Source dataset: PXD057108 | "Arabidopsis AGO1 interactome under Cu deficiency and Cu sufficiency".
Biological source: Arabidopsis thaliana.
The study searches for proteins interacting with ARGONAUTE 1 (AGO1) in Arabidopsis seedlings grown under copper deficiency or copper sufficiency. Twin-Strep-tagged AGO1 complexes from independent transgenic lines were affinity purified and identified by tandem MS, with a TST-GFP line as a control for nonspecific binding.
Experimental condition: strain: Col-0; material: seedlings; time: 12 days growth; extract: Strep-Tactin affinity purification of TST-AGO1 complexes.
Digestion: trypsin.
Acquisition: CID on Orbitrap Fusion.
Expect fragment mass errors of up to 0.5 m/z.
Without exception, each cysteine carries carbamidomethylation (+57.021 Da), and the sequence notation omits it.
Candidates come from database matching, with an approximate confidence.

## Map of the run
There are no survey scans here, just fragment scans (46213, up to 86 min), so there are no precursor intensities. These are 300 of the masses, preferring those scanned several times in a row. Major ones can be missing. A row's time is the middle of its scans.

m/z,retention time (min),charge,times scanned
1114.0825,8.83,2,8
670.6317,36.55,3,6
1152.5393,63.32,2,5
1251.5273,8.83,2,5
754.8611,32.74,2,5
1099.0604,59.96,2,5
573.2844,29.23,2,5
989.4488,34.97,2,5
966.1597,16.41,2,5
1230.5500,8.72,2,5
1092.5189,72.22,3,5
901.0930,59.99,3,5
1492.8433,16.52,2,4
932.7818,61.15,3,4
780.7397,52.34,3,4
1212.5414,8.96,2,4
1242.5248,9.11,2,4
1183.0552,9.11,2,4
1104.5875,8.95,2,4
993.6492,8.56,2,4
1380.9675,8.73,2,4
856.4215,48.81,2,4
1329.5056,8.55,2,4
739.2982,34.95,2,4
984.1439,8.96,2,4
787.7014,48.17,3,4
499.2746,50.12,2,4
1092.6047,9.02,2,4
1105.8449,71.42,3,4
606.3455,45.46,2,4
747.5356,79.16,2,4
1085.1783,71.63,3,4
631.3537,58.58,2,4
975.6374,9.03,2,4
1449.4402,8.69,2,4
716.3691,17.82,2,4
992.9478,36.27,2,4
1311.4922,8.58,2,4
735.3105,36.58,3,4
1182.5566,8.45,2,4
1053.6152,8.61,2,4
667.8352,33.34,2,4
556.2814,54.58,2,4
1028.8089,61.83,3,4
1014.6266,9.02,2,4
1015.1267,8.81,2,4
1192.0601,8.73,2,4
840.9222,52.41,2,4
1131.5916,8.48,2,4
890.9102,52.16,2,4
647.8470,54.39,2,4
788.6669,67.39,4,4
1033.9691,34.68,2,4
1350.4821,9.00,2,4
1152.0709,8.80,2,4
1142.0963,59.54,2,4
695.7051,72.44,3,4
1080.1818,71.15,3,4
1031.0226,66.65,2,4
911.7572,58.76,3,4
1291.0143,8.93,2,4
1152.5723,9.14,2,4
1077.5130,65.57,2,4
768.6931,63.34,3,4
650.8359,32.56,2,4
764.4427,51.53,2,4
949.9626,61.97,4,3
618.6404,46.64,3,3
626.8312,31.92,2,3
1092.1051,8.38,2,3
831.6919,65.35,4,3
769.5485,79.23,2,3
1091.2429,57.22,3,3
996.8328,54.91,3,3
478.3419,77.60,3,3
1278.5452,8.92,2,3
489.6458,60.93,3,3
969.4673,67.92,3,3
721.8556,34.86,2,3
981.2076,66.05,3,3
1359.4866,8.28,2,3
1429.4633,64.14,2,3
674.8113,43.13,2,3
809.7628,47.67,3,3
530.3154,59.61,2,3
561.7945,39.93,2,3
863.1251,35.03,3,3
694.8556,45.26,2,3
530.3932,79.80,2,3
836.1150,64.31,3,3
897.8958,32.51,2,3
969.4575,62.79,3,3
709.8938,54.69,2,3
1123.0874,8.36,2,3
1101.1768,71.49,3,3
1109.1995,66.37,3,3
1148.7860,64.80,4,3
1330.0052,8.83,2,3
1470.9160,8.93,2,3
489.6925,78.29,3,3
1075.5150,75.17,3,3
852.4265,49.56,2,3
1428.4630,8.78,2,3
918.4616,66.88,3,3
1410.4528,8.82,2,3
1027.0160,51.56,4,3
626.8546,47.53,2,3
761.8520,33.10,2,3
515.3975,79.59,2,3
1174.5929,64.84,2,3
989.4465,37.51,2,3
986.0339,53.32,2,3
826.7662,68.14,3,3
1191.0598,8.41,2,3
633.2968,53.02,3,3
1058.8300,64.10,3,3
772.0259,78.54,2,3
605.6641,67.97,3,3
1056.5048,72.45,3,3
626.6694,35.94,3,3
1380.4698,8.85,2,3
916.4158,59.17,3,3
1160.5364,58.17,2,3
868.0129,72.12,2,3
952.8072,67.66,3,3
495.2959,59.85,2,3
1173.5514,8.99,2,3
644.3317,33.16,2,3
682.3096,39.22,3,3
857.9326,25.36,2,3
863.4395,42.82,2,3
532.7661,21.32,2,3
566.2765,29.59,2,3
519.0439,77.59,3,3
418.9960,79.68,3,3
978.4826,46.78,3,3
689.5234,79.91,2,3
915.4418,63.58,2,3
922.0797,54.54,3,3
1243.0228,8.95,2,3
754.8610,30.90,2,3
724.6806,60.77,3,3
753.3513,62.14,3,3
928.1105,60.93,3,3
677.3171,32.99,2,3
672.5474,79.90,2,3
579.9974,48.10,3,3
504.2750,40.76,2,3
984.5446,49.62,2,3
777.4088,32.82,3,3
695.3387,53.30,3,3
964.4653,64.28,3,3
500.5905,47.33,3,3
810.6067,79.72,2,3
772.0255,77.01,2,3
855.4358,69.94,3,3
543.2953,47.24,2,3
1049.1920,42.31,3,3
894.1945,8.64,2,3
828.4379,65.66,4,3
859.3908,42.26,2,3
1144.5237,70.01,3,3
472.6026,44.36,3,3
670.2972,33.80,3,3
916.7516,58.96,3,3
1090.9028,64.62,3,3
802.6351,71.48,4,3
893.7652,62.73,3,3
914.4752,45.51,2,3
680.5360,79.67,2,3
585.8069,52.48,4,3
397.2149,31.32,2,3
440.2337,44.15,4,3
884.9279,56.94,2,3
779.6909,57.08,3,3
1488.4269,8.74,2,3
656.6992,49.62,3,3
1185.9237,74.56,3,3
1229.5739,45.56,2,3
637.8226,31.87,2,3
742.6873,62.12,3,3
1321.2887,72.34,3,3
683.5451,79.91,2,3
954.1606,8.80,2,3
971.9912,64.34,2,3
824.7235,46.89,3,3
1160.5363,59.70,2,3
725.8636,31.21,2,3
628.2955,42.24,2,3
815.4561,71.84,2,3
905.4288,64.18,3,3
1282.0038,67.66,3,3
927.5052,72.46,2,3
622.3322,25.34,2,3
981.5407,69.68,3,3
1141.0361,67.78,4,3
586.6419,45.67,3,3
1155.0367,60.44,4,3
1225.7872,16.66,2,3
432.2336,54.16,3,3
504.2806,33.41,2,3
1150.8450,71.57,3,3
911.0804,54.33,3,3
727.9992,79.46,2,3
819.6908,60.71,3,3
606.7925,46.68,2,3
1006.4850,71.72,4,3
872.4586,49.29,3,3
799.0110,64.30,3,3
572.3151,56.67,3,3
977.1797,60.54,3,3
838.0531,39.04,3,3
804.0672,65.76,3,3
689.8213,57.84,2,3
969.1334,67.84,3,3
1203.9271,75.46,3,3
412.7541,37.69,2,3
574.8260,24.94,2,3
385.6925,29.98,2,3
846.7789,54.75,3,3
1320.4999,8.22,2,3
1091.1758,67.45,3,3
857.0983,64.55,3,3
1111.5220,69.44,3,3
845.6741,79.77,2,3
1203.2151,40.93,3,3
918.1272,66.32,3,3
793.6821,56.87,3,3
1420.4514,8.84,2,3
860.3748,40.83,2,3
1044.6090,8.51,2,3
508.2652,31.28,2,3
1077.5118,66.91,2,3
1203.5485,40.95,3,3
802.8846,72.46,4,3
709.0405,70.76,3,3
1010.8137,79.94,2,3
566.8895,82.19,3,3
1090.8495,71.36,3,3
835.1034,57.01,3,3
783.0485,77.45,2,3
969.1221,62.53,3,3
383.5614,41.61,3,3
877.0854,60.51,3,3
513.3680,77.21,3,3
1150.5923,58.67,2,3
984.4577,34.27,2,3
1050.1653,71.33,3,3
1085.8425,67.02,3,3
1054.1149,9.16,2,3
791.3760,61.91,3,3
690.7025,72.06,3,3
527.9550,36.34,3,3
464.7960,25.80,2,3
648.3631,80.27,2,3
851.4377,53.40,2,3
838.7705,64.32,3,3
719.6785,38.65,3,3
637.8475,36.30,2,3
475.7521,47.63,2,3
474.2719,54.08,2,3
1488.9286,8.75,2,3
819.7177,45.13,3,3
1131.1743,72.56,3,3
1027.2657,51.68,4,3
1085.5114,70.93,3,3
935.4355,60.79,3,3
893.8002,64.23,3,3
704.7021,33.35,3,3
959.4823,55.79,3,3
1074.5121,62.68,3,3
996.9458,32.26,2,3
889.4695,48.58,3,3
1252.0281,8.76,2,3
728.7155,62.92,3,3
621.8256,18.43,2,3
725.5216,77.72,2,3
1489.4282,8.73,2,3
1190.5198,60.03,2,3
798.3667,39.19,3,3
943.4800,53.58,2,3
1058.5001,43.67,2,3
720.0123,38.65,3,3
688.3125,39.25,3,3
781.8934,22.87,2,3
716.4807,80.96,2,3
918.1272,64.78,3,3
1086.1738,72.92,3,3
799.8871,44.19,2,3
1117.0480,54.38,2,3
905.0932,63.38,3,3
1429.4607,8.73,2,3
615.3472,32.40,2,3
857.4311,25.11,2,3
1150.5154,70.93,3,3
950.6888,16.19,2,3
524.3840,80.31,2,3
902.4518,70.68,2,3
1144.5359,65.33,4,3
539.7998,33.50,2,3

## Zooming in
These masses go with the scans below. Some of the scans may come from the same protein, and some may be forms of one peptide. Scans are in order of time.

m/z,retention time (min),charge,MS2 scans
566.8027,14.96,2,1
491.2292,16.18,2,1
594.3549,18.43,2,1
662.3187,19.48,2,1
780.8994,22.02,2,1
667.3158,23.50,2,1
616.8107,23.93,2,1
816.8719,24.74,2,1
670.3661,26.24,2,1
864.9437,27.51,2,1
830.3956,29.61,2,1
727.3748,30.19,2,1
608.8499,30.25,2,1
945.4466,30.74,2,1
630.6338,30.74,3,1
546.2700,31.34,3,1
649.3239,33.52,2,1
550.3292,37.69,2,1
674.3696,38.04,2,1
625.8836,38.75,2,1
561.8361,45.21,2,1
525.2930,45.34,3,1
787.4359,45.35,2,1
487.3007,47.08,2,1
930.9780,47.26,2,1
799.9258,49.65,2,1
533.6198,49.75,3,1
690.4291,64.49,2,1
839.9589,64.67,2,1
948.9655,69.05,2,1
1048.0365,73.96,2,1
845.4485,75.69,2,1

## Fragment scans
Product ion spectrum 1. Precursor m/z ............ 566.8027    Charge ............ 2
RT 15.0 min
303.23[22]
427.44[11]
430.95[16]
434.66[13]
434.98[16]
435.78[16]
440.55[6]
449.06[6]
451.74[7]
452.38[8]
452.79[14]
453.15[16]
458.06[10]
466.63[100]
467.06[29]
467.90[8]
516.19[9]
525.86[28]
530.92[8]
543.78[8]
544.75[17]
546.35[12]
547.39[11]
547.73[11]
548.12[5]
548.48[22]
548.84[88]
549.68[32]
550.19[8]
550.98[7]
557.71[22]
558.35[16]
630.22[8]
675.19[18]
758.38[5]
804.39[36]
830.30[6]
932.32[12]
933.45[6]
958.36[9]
Interpretation: TVKEENEKR
How sure: 0.99
Other possibilities: none in contention
Protein: Peroxisomal and mitochondrial division factor 2 (PMD2, Q9SHJ6)
Peaks accounted for: 303.23 -> y2 | 458.06 -> b4 | 466.63 -> y7++ | 516.19 -> y8++ | 546.35 -> y4 | 557.71 -> parent-H2O++ | 675.19 -> y5 | 804.39 -> y6 | 830.30 -> b7 | 932.32 -> y7 | 933.45 -> y7 isotope | 958.36 -> b8

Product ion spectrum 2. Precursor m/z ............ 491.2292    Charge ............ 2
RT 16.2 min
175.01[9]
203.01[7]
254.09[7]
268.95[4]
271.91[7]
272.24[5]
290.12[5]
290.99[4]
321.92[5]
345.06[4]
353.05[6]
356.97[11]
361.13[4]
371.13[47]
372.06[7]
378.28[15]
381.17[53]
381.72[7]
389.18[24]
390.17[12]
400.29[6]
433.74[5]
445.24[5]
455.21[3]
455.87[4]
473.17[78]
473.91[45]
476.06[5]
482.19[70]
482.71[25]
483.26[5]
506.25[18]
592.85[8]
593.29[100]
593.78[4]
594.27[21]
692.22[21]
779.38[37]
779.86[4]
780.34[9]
Interpretation: DSSVSSNSAK
How sure: 0.99
Other possibilities: none in contention
Protein: Protein FREE1 (FREE1, Q9ASS2)
Peaks accounted for: 175.01 -> a2 | 203.01 -> b2 | 290.12 -> b3 | 361.13 -> a4 | 371.13 -> b4-H2O | 372.06 -> b4-H2O isotope | 389.18 -> b4 | 433.74 -> y9++ | 476.06 -> b5 | 482.19 -> parent-H2O++ | 506.25 -> y5 | 593.29 -> y6 | 692.22 -> y7 | 779.38 -> y8

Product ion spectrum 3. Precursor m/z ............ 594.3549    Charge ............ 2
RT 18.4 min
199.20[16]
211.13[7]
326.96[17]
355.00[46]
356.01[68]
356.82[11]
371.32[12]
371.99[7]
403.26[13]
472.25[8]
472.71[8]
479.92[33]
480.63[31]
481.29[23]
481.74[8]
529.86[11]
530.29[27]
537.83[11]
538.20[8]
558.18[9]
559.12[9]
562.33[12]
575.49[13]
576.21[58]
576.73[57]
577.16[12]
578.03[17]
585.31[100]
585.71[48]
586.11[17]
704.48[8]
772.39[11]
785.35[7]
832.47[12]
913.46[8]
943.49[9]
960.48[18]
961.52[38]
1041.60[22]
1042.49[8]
Interpretation: LIEQTAEKKK
How sure: 0.99
Other possibilities: none in contention
Protein: Protein FREE1 (FREE1, Q9ASS2)
Peaks accounted for: 199.20 -> a2 | 356.01 -> b3 | 356.82 -> b3 isotope | 403.26 -> y3 | 472.25 -> y8-H2O++ | 481.29 -> y8++ | 537.83 -> y9++ | 585.71 -> parent-H2O++ | 704.48 -> y6 | 785.35 -> b7 | 832.47 -> y7 | 913.46 -> b8 | 943.49 -> y8-H2O | 961.52 -> y8 | 1041.60 -> b9 | 1042.49 -> b9 isotope

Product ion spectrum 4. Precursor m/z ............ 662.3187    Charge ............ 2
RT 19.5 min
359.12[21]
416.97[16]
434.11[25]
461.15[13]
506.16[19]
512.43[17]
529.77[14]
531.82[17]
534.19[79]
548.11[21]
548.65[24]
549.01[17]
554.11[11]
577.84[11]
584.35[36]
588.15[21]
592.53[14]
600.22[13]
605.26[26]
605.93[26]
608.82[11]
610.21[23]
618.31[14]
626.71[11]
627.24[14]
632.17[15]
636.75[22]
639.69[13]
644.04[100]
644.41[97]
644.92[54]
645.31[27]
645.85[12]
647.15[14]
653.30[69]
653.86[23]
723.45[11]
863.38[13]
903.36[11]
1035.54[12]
Interpretation: GGSSSYNSPKPSR
How sure: 0.99
Other possibilities: none in contention
Protein: E3 ubiquitin-protein ligase RGLG2 (RGLG2, Q9LY87)
Peaks accounted for: 359.12 -> y3 | 584.35 -> y5 | 605.26 -> y11++ | 1035.54 -> y9

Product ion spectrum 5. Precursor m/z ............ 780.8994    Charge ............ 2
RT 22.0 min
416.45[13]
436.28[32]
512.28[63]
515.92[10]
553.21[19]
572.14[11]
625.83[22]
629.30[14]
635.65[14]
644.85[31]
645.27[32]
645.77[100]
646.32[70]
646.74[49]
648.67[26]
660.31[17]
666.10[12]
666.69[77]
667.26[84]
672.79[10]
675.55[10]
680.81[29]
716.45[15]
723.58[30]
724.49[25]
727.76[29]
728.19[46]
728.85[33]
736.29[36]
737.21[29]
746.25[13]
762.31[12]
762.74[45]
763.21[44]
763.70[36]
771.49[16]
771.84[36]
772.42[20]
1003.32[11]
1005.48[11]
Interpretation: AEKTDSSAAAAAAPATK
How sure: 0.90
Other possibilities: none in contention
Protein: Photosystem I reaction center subunit II-1, chloroplastic (psaD1, Q9S7H1)
Peaks accounted for: 416.45 -> y4 | 629.30 -> y7 | 680.81 -> y15++ | 771.49 -> y9 | 771.84 -> parent-H2O++ | 1003.32 -> b11

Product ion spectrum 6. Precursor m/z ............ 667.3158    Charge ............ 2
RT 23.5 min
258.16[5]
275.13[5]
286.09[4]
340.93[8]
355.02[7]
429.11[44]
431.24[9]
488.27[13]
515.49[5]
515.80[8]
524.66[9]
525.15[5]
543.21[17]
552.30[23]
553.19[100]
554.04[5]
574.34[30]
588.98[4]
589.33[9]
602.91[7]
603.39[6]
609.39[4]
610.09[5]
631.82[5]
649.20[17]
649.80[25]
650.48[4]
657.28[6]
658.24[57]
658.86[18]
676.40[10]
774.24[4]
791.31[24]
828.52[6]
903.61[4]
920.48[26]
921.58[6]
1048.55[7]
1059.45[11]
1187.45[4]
Interpretation: ADVQEDSTGGVQK
How sure: 0.99
Other possibilities: none in contention
Protein: Protein FREE1 (FREE1, Q9ASS2)
Peaks accounted for: 275.13 -> y2 | 286.09 -> b3 | 431.24 -> y4 | 488.27 -> y5 | 515.80 -> y10-H2O++ | 524.66 -> y10++ | 525.15 -> b5-H2O | 543.21 -> b5 | 574.34 -> y11++ | 589.33 -> y6 | 631.82 -> y12++ | 676.40 -> y7 | 791.31 -> y8 | 920.48 -> y9 | 921.58 -> y9 isotope | 1048.55 -> y10 | 1059.45 -> b11 | 1187.45 -> b12

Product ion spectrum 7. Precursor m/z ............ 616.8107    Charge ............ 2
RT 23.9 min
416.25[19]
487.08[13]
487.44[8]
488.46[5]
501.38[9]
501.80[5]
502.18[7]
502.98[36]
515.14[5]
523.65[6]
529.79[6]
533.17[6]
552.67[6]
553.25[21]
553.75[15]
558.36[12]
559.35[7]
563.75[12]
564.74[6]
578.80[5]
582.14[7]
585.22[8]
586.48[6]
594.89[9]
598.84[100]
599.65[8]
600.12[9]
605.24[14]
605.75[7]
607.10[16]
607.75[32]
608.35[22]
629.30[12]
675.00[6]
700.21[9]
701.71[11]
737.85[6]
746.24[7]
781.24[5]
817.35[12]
Interpretation: TDSSAAAAAAPATK
How sure: 0.90
Other possibilities: none in contention
Protein: Photosystem I reaction center subunit II-1, chloroplastic (psaD1, Q9S7H1)
Peaks accounted for: 416.25 -> y4 | 487.08 -> y5 | 515.14 -> b6-H2O | 533.17 -> b6 | 558.36 -> y6 | 607.75 -> parent-H2O++ | 629.30 -> y7 | 700.21 -> y8 | 746.24 -> b9 | 817.35 -> b10

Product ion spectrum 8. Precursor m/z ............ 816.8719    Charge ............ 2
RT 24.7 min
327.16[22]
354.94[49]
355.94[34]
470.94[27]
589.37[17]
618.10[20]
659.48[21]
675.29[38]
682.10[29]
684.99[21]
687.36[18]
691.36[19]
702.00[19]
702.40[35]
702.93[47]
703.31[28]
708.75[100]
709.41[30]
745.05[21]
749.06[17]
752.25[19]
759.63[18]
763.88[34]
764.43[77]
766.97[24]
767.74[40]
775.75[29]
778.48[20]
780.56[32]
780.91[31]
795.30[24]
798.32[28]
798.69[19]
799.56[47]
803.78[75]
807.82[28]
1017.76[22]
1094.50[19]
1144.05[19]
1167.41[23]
Interpretation: SEPEEDATVGGEEKR
How sure: 0.90
Other possibilities: none in contention
Protein: Flowering locus K homology domain (FLK, Q9SR13)
Peaks accounted for: 618.10 -> y5 | 675.29 -> y6 | 687.36 -> b6 | 708.75 -> y13++ | 807.82 -> parent-H2O++

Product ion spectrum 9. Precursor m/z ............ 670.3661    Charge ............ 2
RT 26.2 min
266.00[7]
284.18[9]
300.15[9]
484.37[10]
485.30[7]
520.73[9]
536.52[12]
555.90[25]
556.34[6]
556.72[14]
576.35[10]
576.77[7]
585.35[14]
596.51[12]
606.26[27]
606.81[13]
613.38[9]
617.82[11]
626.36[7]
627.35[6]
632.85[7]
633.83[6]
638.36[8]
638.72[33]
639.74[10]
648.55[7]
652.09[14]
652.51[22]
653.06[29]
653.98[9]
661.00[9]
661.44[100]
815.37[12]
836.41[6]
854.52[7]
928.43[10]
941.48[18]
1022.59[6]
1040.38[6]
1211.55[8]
Interpretation: AVEVSEEAIKHK
How sure: 0.99
Other possibilities: none in contention
Protein: Pentatricopeptide repeat-containing protein At3g13150 (At3g13150, Q9LK58)
Peaks accounted for: 284.18 -> y2 | 300.15 -> b3 | 520.73 -> y9++ | 576.35 -> y10-H2O++ | 585.35 -> y10++ | 596.51 -> y5 | 661.44 -> parent-H2O++ | 815.37 -> b8 | 836.41 -> y7-H2O | 854.52 -> y7 | 928.43 -> b9 | 941.48 -> y8 | 1022.59 -> y9-H2O

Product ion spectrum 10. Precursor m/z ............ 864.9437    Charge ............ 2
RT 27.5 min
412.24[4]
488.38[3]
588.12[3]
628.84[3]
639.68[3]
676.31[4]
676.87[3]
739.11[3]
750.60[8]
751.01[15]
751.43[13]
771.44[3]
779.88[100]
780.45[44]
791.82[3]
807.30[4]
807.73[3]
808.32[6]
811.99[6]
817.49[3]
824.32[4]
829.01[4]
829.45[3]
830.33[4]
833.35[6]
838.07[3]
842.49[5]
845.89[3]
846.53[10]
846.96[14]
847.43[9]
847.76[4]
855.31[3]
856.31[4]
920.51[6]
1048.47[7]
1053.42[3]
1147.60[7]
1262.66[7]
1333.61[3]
Relative to scan 6, the neutral mass is about 395.26 Da heavier. Recurring here: scan 6's y5, y7 and y10. Moved by the same mass, divided by the ion's charge: scan 6's y12++ to 829.45 (y16++ here).
Interpretation: AVPKADVQEDSTGGVQK
How sure: 0.99
Other possibilities: none in contention
Protein: Protein FREE1 (FREE1, Q9ASS2)
Peaks accounted for: 488.38 -> y5 | 676.31 -> y7 | 779.88 -> y15++ | 829.45 -> y16++ | 1048.47 -> y10 | 1053.42 -> b10 | 1147.60 -> y11 | 1262.66 -> y12 | 1333.61 -> y13

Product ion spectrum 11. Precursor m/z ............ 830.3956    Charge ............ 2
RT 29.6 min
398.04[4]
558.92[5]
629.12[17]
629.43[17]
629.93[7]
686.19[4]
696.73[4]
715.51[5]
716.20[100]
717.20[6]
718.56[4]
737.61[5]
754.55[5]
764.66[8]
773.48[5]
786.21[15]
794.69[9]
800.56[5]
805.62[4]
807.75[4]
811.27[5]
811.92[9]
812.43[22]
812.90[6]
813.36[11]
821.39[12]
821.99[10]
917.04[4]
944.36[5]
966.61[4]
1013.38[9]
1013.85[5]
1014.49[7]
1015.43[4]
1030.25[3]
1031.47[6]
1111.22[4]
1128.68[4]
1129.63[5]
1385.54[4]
Interpretation: SVDTENGQLSPQEQK
How sure: 0.90
Other possibilities: none in contention
Protein: E3 ubiquitin-protein ligase RGLG2 (RGLG2, Q9LY87)
Peaks accounted for: 629.12 -> b6-NH3 or y5 | 686.19 -> b7-NH3 | 716.20 -> y6 | 717.20 -> y6 isotope | 811.27 -> y7-H2O | 812.43 -> y7-NH3 | 821.39 -> parent-H2O++ | 944.36 -> b9 | 1013.38 -> b10-H2O | 1031.47 -> b10 | 1385.54 -> b13

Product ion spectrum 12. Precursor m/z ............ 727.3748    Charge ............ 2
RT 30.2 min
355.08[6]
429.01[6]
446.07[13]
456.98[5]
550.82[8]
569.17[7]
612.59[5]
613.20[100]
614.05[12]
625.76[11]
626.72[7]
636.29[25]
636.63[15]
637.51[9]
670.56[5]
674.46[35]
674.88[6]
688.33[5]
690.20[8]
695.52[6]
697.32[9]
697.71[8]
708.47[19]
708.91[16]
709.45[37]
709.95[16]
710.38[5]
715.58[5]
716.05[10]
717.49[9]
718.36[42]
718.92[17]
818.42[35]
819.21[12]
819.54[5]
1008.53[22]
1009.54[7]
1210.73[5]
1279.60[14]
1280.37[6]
Interpretation: SRSDLGSDLYGKR
How sure: 0.90
Other possibilities: none in contention
Protein: Protein FREE1 (FREE1, Q9ASS2)
Peaks accounted for: 429.01 -> b4-NH3 | 446.07 -> b4 | 636.29 -> y5 | 674.88 -> y12-H2O++ | 718.36 -> parent-H2O++ | 818.42 -> b8 | 1008.53 -> y9 | 1009.54 -> y9 isotope | 1210.73 -> y11 | 1279.60 -> b12

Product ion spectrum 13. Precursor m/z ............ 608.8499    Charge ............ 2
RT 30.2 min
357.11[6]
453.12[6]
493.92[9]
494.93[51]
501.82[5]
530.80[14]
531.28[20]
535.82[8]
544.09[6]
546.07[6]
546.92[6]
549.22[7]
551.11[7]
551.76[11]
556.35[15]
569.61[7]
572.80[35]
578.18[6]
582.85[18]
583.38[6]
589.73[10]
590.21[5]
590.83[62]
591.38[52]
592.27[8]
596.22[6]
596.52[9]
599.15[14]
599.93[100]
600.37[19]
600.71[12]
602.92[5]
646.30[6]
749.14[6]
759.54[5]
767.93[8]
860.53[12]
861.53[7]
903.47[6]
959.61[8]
Interpretation: EKVTIDDLRK
How sure: 0.99
Other possibilities: none in contention
Protein: Magnesium-chelatase subunit ChlD, chloroplastic (CHLD, Q9SJE1)
Peaks accounted for: 357.11 -> b3 | 531.28 -> y4 | 599.93 -> parent-H2O++ | 646.30 -> y5 | 759.54 -> y6 | 860.53 -> y7 | 861.53 -> y7 isotope | 959.61 -> y8

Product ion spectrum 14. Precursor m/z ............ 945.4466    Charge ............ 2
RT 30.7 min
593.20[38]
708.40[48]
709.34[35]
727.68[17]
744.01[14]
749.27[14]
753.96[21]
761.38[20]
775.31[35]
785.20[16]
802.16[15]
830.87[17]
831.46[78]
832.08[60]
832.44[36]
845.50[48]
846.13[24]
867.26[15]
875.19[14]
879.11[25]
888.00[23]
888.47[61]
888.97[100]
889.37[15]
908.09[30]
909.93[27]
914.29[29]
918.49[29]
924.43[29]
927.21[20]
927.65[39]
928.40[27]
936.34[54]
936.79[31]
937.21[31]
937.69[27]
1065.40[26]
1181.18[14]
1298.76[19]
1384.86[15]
Interpretation: SISFSSSGRDSSVSSNSAK
How sure: 0.90
Other possibilities: none in contention
Protein: Protein FREE1 (FREE1, Q9ASS2)
Peaks accounted for: 593.20 -> y6 | 761.38 -> y8-H2O | 802.16 -> y16++ | 845.50 -> y17++ | 936.34 -> parent-H2O++ | 1384.86 -> b14

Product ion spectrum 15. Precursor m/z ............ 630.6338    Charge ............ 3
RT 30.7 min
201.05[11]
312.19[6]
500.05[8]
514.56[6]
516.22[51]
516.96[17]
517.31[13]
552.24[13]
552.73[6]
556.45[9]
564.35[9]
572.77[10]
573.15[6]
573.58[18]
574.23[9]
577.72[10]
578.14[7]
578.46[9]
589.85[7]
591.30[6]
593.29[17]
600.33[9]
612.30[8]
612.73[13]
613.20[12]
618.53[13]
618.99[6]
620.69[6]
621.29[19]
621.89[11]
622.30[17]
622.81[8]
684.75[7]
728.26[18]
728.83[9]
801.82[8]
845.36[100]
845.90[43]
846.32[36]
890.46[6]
Same neutral mass as scan 14, at another charge and at about the same time. Shared peaks include scan 14's y6, y16++ and y17++.
Interpretation: SISFSSSGRDSSVSSNSAK
How sure: 0.90
Other possibilities: none in contention
Protein: Protein FREE1 (FREE1, Q9ASS2)
Peaks accounted for: 201.05 -> b2 | 556.45 -> b11++ | 593.29 -> y6 | 684.75 -> y14++ | 728.26 -> y15++ | 801.82 -> y16++ | 845.36 -> y17++

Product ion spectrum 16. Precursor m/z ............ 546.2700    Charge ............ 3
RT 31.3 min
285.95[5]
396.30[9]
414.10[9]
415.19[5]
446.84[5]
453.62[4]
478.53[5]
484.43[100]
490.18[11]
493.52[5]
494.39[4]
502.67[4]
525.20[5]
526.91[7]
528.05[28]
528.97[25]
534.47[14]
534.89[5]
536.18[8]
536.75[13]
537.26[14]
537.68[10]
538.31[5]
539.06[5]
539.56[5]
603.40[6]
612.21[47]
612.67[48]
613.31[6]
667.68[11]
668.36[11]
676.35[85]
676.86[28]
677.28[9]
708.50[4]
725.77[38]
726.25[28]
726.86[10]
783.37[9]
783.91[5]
Relative to scan 6, the neutral mass is about 303.17 Da heavier. Shared peaks include scan 6's b3. Moved by the same mass, divided by the ion's charge: that scan's y10++ to 676.35 (y12++ here), y11++ to 725.77 (y13++ here), y12++ to 783.37 (y14++ here).
Interpretation: ADVQEDSTGGVQKFR
How sure: 0.99
Other possibilities: none in contention
Protein: Protein FREE1 (FREE1, Q9ASS2)
Peaks accounted for: 285.95 -> b3 | 396.30 -> y7++ or b4-H2O | 414.10 -> b4 | 446.84 -> y8++ | 484.43 -> y13+++ | 490.18 -> y9++ | 525.20 -> b5-H2O | 612.67 -> y11++ | 676.35 -> y12++ | 725.77 -> y13++ | 783.37 -> y14++

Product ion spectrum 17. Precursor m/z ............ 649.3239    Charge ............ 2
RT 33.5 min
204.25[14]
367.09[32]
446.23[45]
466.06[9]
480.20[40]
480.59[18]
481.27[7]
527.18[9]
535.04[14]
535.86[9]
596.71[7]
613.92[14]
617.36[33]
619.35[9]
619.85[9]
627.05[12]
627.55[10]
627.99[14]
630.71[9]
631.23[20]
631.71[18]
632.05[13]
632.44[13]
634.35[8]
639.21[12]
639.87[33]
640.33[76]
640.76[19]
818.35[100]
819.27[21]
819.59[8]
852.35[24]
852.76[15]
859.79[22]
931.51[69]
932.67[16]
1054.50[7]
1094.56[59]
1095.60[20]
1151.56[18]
Compared with scan 12, this peptide measures about 156.10 Da lighter. Recurring here: scan 12's b4 and b8. Moved by the same mass: scan 12's y5 to 480.20 (y4 here), y9 to 852.35 (y8 here), y11 to 1054.50 (y10 here).
Interpretation: SRSDLGSDLYGK
How sure: 0.99
Other possibilities: none in contention
Protein: Protein FREE1 (FREE1, Q9ASS2)
Peaks accounted for: 204.25 -> y2 | 367.09 -> y3 | 446.23 -> b4 | 480.20 -> y4 | 596.71 -> y11-H2O++ | 640.33 -> parent-H2O++ | 818.35 -> b8 | 819.27 -> b8 isotope | 852.35 -> y8 | 931.51 -> b9 | 932.67 -> b9 isotope | 1054.50 -> y10 | 1094.56 -> b10 | 1095.60 -> b10 isotope | 1151.56 -> b11

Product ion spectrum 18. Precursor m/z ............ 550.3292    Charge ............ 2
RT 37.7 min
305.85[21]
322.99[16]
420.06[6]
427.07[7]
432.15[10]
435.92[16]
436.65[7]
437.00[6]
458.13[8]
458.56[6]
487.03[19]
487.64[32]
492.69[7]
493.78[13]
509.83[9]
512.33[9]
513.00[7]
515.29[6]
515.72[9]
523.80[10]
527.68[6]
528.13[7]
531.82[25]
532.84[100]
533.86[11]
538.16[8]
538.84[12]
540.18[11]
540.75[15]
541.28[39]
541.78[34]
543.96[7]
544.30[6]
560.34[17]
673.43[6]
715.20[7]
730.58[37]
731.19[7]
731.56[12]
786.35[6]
Interpretation: LAELLKEAGR
How sure: 0.99
Other possibilities: none in contention
Protein: Protein KINESIN LIGHT CHAIN-RELATED 1 (KLCR1, O81629)
Peaks accounted for: 427.07 -> b4 | 432.15 -> y4 | 493.78 -> y9++ | 540.18 -> b5 | 541.28 -> parent-H2O++ | 560.34 -> y5 | 673.43 -> y6 | 786.35 -> y7

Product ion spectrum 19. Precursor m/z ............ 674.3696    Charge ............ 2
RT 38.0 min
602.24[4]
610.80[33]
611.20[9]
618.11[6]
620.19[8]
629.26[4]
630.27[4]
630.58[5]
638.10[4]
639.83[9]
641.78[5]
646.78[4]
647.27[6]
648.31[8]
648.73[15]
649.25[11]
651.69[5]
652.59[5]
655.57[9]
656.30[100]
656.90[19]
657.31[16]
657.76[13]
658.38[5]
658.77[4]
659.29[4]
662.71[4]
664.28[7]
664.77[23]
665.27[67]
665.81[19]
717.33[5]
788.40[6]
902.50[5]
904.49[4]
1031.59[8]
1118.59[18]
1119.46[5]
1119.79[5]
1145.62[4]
Interpretation: TKSNEAVLMGIGK
How sure: 0.90
Other possibilities: none in contention
Protein: Eukaryotic translation initiation factor isoform 4E (EIF(ISO)4E, O04663)
Peaks accounted for: 665.27 -> parent-H2O++ | 717.33 -> y7 | 788.40 -> y8 | 1118.59 -> y11 | 1119.46 -> y11 isotope

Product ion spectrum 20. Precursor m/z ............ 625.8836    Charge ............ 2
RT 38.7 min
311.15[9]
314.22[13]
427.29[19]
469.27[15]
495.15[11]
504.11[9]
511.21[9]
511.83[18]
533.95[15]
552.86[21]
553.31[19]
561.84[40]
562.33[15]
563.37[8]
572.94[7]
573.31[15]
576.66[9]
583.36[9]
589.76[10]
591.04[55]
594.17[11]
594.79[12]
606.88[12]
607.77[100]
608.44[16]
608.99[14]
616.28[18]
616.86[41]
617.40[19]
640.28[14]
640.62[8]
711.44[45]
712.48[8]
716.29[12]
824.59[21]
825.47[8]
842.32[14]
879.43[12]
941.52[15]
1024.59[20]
Interpretation: ALELIASHLRK
How sure: 0.99
Other possibilities: none in contention
Protein: Flowering locus K homology domain (FLK, Q9SR13)
Peaks accounted for: 314.22 -> b3 | 427.29 -> b4 | 469.27 -> y8++ | 533.95 -> y9++ | 553.31 -> y4 | 616.86 -> parent-H2O++ | 640.28 -> y5 | 711.44 -> y6 | 712.48 -> y6 isotope | 824.59 -> y7 | 825.47 -> y7 isotope

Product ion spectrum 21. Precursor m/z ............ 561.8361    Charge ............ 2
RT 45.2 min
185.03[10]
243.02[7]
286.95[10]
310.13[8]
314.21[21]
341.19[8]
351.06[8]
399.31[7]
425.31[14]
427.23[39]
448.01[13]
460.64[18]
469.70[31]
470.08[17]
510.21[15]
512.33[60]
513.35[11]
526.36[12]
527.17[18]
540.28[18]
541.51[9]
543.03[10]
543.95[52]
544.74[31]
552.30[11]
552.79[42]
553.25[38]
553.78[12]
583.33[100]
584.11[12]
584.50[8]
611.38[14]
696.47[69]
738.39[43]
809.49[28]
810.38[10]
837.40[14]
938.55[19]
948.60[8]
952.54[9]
Against scan 20, this peptide measures about 128.10 Da lighter. The peaks in common include scan 20's b3 and b4. Shifted by that mass, divided by the ion's charge: scan 20's y4 to 425.31 (y3 here), y5 to 512.33 (y4 here), y6 to 583.33 (y5 here), y7 to 696.47 (y6 here), y9++ to 469.70 (y8++ here).
Interpretation: ALELIASHLR
How sure: 0.99
Other possibilities: none in contention
Protein: Flowering locus K homology domain (FLK, Q9SR13)
Peaks accounted for: 185.03 -> b2 | 314.21 -> b3 | 399.31 -> a4 | 425.31 -> y3 | 427.23 -> b4 | 469.70 -> y8++ | 512.33 -> y4 | 513.35 -> y4 isotope | 526.36 -> y9++ | 540.28 -> b5 | 552.79 -> parent-H2O++ | 583.33 -> y5 | 611.38 -> b6 | 696.47 -> y6 | 809.49 -> y7 | 810.38 -> y7 isotope | 938.55 -> y8 | 948.60 -> b9

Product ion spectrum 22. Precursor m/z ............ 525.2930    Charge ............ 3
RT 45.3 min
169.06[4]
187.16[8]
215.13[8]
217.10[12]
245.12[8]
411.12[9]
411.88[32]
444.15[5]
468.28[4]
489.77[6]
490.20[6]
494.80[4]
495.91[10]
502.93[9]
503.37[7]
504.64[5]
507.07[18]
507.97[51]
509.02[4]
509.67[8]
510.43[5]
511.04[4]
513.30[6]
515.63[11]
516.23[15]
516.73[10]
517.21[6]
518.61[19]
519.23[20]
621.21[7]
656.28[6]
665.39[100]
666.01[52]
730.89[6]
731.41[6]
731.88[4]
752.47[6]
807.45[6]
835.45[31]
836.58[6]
Interpretation: LMGAGKIDEATQLVK
How sure: 0.60
Other possibilities: none in contention
Protein: Pentatricopeptide repeat-containing protein At3g13150 (At3g13150, Q9LK58), if the peptide is right
Peaks accounted for: 187.16 -> b4++ | 217.10 -> a2 | 245.12 -> b2 | 730.89 -> y14++

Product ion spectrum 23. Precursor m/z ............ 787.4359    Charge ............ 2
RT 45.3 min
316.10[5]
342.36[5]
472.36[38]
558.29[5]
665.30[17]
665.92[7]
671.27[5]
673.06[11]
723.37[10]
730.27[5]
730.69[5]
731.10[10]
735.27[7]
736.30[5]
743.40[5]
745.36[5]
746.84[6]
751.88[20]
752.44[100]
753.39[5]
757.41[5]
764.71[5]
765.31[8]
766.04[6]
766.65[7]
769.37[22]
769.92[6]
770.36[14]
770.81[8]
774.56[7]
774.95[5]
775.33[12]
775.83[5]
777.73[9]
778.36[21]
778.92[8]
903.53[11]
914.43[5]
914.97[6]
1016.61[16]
Interpretation: LMGAGKIDEATQLVK
How sure: 0.90
Other possibilities: none in contention
Protein: Pentatricopeptide repeat-containing protein At3g13150 (At3g13150, Q9LK58)
Peaks accounted for: 342.36 -> y3-NH3 | 558.29 -> b6 | 665.30 -> y13++ or b13++ | 671.27 -> b7 | 731.10 -> y14++ | 769.37 -> b8-NH3 | 778.36 -> parent-H2O++ | 903.53 -> y8 | 1016.61 -> y9

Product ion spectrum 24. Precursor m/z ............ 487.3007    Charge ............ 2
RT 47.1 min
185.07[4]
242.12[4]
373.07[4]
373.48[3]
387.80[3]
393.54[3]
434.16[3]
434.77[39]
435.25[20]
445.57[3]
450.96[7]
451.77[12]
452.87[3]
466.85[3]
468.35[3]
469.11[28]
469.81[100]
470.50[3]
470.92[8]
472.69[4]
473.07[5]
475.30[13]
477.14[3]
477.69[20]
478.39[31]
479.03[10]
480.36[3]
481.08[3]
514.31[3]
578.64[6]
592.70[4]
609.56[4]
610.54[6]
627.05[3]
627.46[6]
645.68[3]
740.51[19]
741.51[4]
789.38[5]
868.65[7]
Interpretation: LASELLLKS
How sure: 0.99
Other possibilities: none in contention
Protein: Long chain base biosynthesis protein 1 (LCB1, Q94IB8)
Peaks accounted for: 185.07 -> b2 | 434.77 -> b8++ | 478.39 -> parent-H2O++ | 514.31 -> b5 | 627.46 -> b6 | 740.51 -> b7 | 741.51 -> b7 isotope | 868.65 -> b8

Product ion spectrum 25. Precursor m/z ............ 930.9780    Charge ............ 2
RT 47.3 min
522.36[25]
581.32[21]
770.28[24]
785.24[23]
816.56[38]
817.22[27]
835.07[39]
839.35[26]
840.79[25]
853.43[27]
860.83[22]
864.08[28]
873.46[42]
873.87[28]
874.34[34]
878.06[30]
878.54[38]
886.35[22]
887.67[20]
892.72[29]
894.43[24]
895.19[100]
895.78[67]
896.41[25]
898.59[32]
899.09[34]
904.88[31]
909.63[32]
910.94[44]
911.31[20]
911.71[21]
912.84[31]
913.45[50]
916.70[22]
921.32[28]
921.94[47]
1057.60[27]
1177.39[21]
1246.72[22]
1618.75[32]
Interpretation: DAIASGEGPNKALDYAIR
How sure: 0.60
Other possibilities: none in contention
Protein: Protein KINESIN LIGHT CHAIN-RELATED 1 (KLCR1, O81629), if the peptide is right
Peaks accounted for: 522.36 -> y4 | 581.32 -> y10++ | 770.28 -> a9 | 873.46 -> y17++ | 894.43 -> b10-H2O | 921.94 -> parent-H2O++

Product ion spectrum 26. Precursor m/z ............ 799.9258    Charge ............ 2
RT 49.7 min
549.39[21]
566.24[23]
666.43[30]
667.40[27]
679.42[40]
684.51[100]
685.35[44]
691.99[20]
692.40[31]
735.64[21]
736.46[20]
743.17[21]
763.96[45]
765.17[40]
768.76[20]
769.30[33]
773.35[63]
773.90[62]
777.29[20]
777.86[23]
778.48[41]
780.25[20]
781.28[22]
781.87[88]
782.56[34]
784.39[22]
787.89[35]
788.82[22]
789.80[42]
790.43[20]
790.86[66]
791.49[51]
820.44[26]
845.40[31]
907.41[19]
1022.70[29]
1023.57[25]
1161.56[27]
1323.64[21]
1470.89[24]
Interpretation: KFSTIDEVLQYQK
How sure: 0.99
Other possibilities: none in contention
Protein: Pentatricopeptide repeat-containing protein At3g13150 (At3g13150, Q9LK58)
Peaks accounted for: 549.39 -> a5 or y4-NH3 | 566.24 -> y4 | 679.42 -> y5 | 692.40 -> b6 | 778.48 -> y6 | 790.86 -> parent-H2O++ | 907.41 -> y7 | 1022.70 -> y8 | 1161.56 -> b10 | 1323.64 -> y11 | 1470.89 -> y12

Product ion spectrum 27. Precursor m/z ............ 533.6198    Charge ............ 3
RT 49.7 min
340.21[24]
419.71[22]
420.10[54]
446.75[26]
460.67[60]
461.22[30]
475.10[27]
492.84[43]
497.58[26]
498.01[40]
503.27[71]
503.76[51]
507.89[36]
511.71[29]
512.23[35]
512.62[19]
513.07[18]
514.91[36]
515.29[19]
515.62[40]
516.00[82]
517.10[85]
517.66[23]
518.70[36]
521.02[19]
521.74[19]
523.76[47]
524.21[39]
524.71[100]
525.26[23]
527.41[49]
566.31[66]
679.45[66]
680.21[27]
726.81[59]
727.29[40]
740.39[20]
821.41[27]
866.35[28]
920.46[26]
Interpretation: KFSTIDEVLQYQK
How sure: 0.90
Other possibilities: none in contention
Protein: Pentatricopeptide repeat-containing protein At3g13150 (At3g13150, Q9LK58)
Peaks accounted for: 340.21 -> y5++ | 460.67 -> b8++ | 512.23 -> y8++ | 517.10 -> b9++ | 566.31 -> y4 | 679.45 -> y5 | 726.81 -> b12++ | 821.41 -> b7 | 920.46 -> b8

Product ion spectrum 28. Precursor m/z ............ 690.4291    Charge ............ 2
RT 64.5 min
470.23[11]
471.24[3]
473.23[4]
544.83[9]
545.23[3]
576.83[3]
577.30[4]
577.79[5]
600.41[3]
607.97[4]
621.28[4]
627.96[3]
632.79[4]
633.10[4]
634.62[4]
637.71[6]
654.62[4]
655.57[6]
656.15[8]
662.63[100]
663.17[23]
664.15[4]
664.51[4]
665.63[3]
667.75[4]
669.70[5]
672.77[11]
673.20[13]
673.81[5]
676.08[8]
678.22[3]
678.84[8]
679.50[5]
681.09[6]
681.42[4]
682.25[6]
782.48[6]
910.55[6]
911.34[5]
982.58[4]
Interpretation: LIIEEGGVVPLLK
How sure: 0.90
Other possibilities: none in contention
Protein: Armadillo repeat only 2 (ARO2, Q9FKW5)
Peaks accounted for: 470.23 -> y4 | 471.24 -> y4 isotope | 782.48 -> y8 | 910.55 -> b9

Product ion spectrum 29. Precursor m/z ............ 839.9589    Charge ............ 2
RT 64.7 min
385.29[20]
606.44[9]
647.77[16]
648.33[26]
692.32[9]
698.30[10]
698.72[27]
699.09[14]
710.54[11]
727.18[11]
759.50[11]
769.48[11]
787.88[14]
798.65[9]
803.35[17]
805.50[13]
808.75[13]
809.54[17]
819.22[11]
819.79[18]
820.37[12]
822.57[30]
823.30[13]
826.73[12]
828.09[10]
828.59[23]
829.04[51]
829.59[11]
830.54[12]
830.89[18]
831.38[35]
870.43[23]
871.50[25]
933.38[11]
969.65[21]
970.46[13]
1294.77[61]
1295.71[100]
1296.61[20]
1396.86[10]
Interpretation: LGITPDLVTYNTMIK
How sure: 0.90
Other possibilities: none in contention
Protein: Pentatricopeptide repeat-containing protein At3g13150 (At3g13150, Q9LK58)
Peaks accounted for: 385.29 -> b4 | 606.44 -> y5 | 710.54 -> b7 | 769.48 -> y6 | 809.54 -> b8 | 831.38 -> parent-H2O++ | 870.43 -> y7 | 969.65 -> y8 | 970.46 -> y8 isotope | 1294.77 -> y11

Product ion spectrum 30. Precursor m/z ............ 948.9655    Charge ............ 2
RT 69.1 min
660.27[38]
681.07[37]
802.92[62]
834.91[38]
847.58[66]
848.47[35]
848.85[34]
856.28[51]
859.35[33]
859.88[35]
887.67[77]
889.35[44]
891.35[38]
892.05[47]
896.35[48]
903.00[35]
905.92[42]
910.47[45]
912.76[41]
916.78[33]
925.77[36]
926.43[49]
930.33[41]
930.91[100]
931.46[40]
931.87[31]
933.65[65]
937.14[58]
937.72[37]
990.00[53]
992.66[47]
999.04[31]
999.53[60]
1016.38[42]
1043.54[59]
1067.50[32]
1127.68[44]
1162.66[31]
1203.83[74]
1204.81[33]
Interpretation: ISDDYSSLEQVTEALAR
How sure: 0.90
Other possibilities: none in contention
Protein: E3 ubiquitin-protein ligase RGLG2 (RGLG2, Q9LY87)
Peaks accounted for: 660.27 -> y6 | 681.07 -> b6 | 848.85 -> y15++ | 887.67 -> y8 | 1016.38 -> y9

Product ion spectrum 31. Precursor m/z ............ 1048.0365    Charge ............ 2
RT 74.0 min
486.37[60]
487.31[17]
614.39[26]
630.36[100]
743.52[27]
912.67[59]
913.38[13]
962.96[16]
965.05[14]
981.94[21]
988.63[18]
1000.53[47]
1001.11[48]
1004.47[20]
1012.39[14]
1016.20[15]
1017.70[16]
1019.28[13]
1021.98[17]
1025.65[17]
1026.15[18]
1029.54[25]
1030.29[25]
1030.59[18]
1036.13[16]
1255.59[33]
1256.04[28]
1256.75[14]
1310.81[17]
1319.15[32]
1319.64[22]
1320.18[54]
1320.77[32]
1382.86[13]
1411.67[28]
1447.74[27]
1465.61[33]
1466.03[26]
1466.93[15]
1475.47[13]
Interpretation: GLTPDTVTYCMLIPLLCK
How sure: 0.90
Other possibilities: none in contention
Protein: Pentatricopeptide repeat-containing protein At3g13150 (At3g13150, Q9LK58)
Peaks accounted for: 630.36 -> y5 | 743.52 -> y6 | 912.67 -> y15++ | 962.96 -> y16++ | 1310.81 -> y10 | 1411.67 -> y11 | 1447.74 -> b13-H2O | 1465.61 -> b13

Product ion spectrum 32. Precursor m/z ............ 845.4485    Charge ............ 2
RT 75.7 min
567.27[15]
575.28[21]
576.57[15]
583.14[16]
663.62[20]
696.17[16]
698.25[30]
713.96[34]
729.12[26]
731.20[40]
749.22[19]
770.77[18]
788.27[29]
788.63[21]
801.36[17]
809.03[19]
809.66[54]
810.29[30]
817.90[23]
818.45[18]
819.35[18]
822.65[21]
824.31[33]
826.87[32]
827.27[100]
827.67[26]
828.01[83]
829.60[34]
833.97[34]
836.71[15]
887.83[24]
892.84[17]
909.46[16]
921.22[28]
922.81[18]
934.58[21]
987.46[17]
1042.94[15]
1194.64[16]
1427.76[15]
Interpretation: VEPAVGAALLAMNFLSS
How sure: 0.90
Other possibilities: none in contention
Protein: N-acetyl-D-glucosamine kinase (F26G16.16, Q9S9P5)
Peaks accounted for: 567.27 -> y5 | 698.25 -> y6 | 836.71 -> parent-H2O++ | 1194.64 -> y12

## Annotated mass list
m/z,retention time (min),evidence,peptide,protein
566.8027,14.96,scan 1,TVKEENEKR,PMD2
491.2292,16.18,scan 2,DSSVSSNSAK,FREE1
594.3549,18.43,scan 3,LIEQTAEKKK,FREE1
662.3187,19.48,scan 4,GGSSSYNSPKPSR,RGLG2
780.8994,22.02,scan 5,AEKTDSSAAAAAAPATK,psaD1
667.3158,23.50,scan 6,ADVQEDSTGGVQK,FREE1
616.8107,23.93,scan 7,TDSSAAAAAAPATK,psaD1
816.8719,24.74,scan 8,SEPEEDATVGGEEKR,FLK
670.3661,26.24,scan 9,AVEVSEEAIKHK,At3g13150
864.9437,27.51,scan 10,AVPKADVQEDSTGGVQK,FREE1
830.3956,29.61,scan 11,SVDTENGQLSPQEQK,RGLG2
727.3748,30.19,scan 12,SRSDLGSDLYGKR,FREE1
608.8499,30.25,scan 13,EKVTIDDLRK,CHLD
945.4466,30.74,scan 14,SISFSSSGRDSSVSSNSAK,FREE1
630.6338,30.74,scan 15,SISFSSSGRDSSVSSNSAK,FREE1
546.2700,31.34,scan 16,ADVQEDSTGGVQKFR,FREE1
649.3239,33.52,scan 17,SRSDLGSDLYGK,FREE1
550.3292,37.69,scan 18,LAELLKEAGR,KLCR1
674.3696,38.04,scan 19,TKSNEAVLMGIGK,EIF(ISO)4E
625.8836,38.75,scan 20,ALELIASHLRK,FLK
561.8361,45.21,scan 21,ALELIASHLR,FLK
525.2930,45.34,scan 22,LMGAGKIDEATQLVK (uncertain),"At3g13150, if the peptide is right"
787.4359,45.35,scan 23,LMGAGKIDEATQLVK,At3g13150
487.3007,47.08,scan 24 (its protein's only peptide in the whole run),LASELLLKS,LCB1 (rests on one peptide)
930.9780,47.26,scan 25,DAIASGEGPNKALDYAIR (uncertain),"KLCR1, if the peptide is right"
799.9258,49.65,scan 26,KFSTIDEVLQYQK,At3g13150
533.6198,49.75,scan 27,KFSTIDEVLQYQK,At3g13150
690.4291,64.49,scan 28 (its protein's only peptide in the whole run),LIIEEGGVVPLLK,ARO2 (rests on one peptide)
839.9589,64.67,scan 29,LGITPDLVTYNTMIK,At3g13150
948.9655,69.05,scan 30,ISDDYSSLEQVTEALAR,RGLG2
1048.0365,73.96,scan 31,GLTPDTVTYCMLIPLLCK,At3g13150
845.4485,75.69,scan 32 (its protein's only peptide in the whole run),VEPAVGAALLAMNFLSS,F26G16.16 (rests on one peptide)

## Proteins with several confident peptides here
- Scans 2, 3, 6, 10, 12, 14, 15, 16 and 17: 8 peptides of Protein FREE1 (FREE1, Q9ASS2). These scans cover residues 216-228, 277-295, 299-317 and 424-433 of its 601 residues.
- Scans 4, 11 and 30: 3 peptides of E3 ubiquitin-protein ligase RGLG2 (RGLG2, Q9LY87). These scans cover residues 99-115, 258-272 and 377-389 of its 468 residues.
- Scans 5 and 7: 2 peptides of Photosystem I reaction center subunit II-1, chloroplastic (psaD1, Q9S7H1). These scans cover residues 45-61 of its 208 residues.
- Scans 8, 20 and 21: 3 peptides of Flowering locus K homology domain (FLK, Q9SR13). These scans cover residues 165-179 and 341-351 of its 577 residues.
- Scans 9, 23, 26, 27, 29 and 31: 5 peptides of Pentatricopeptide repeat-containing protein At3g13150 (At3g13150, Q9LK58). These scans cover residues 102-114, 187-201, 328-345, 352-363 and 378-392 of its 551 residues. Scan 22 may belong here too.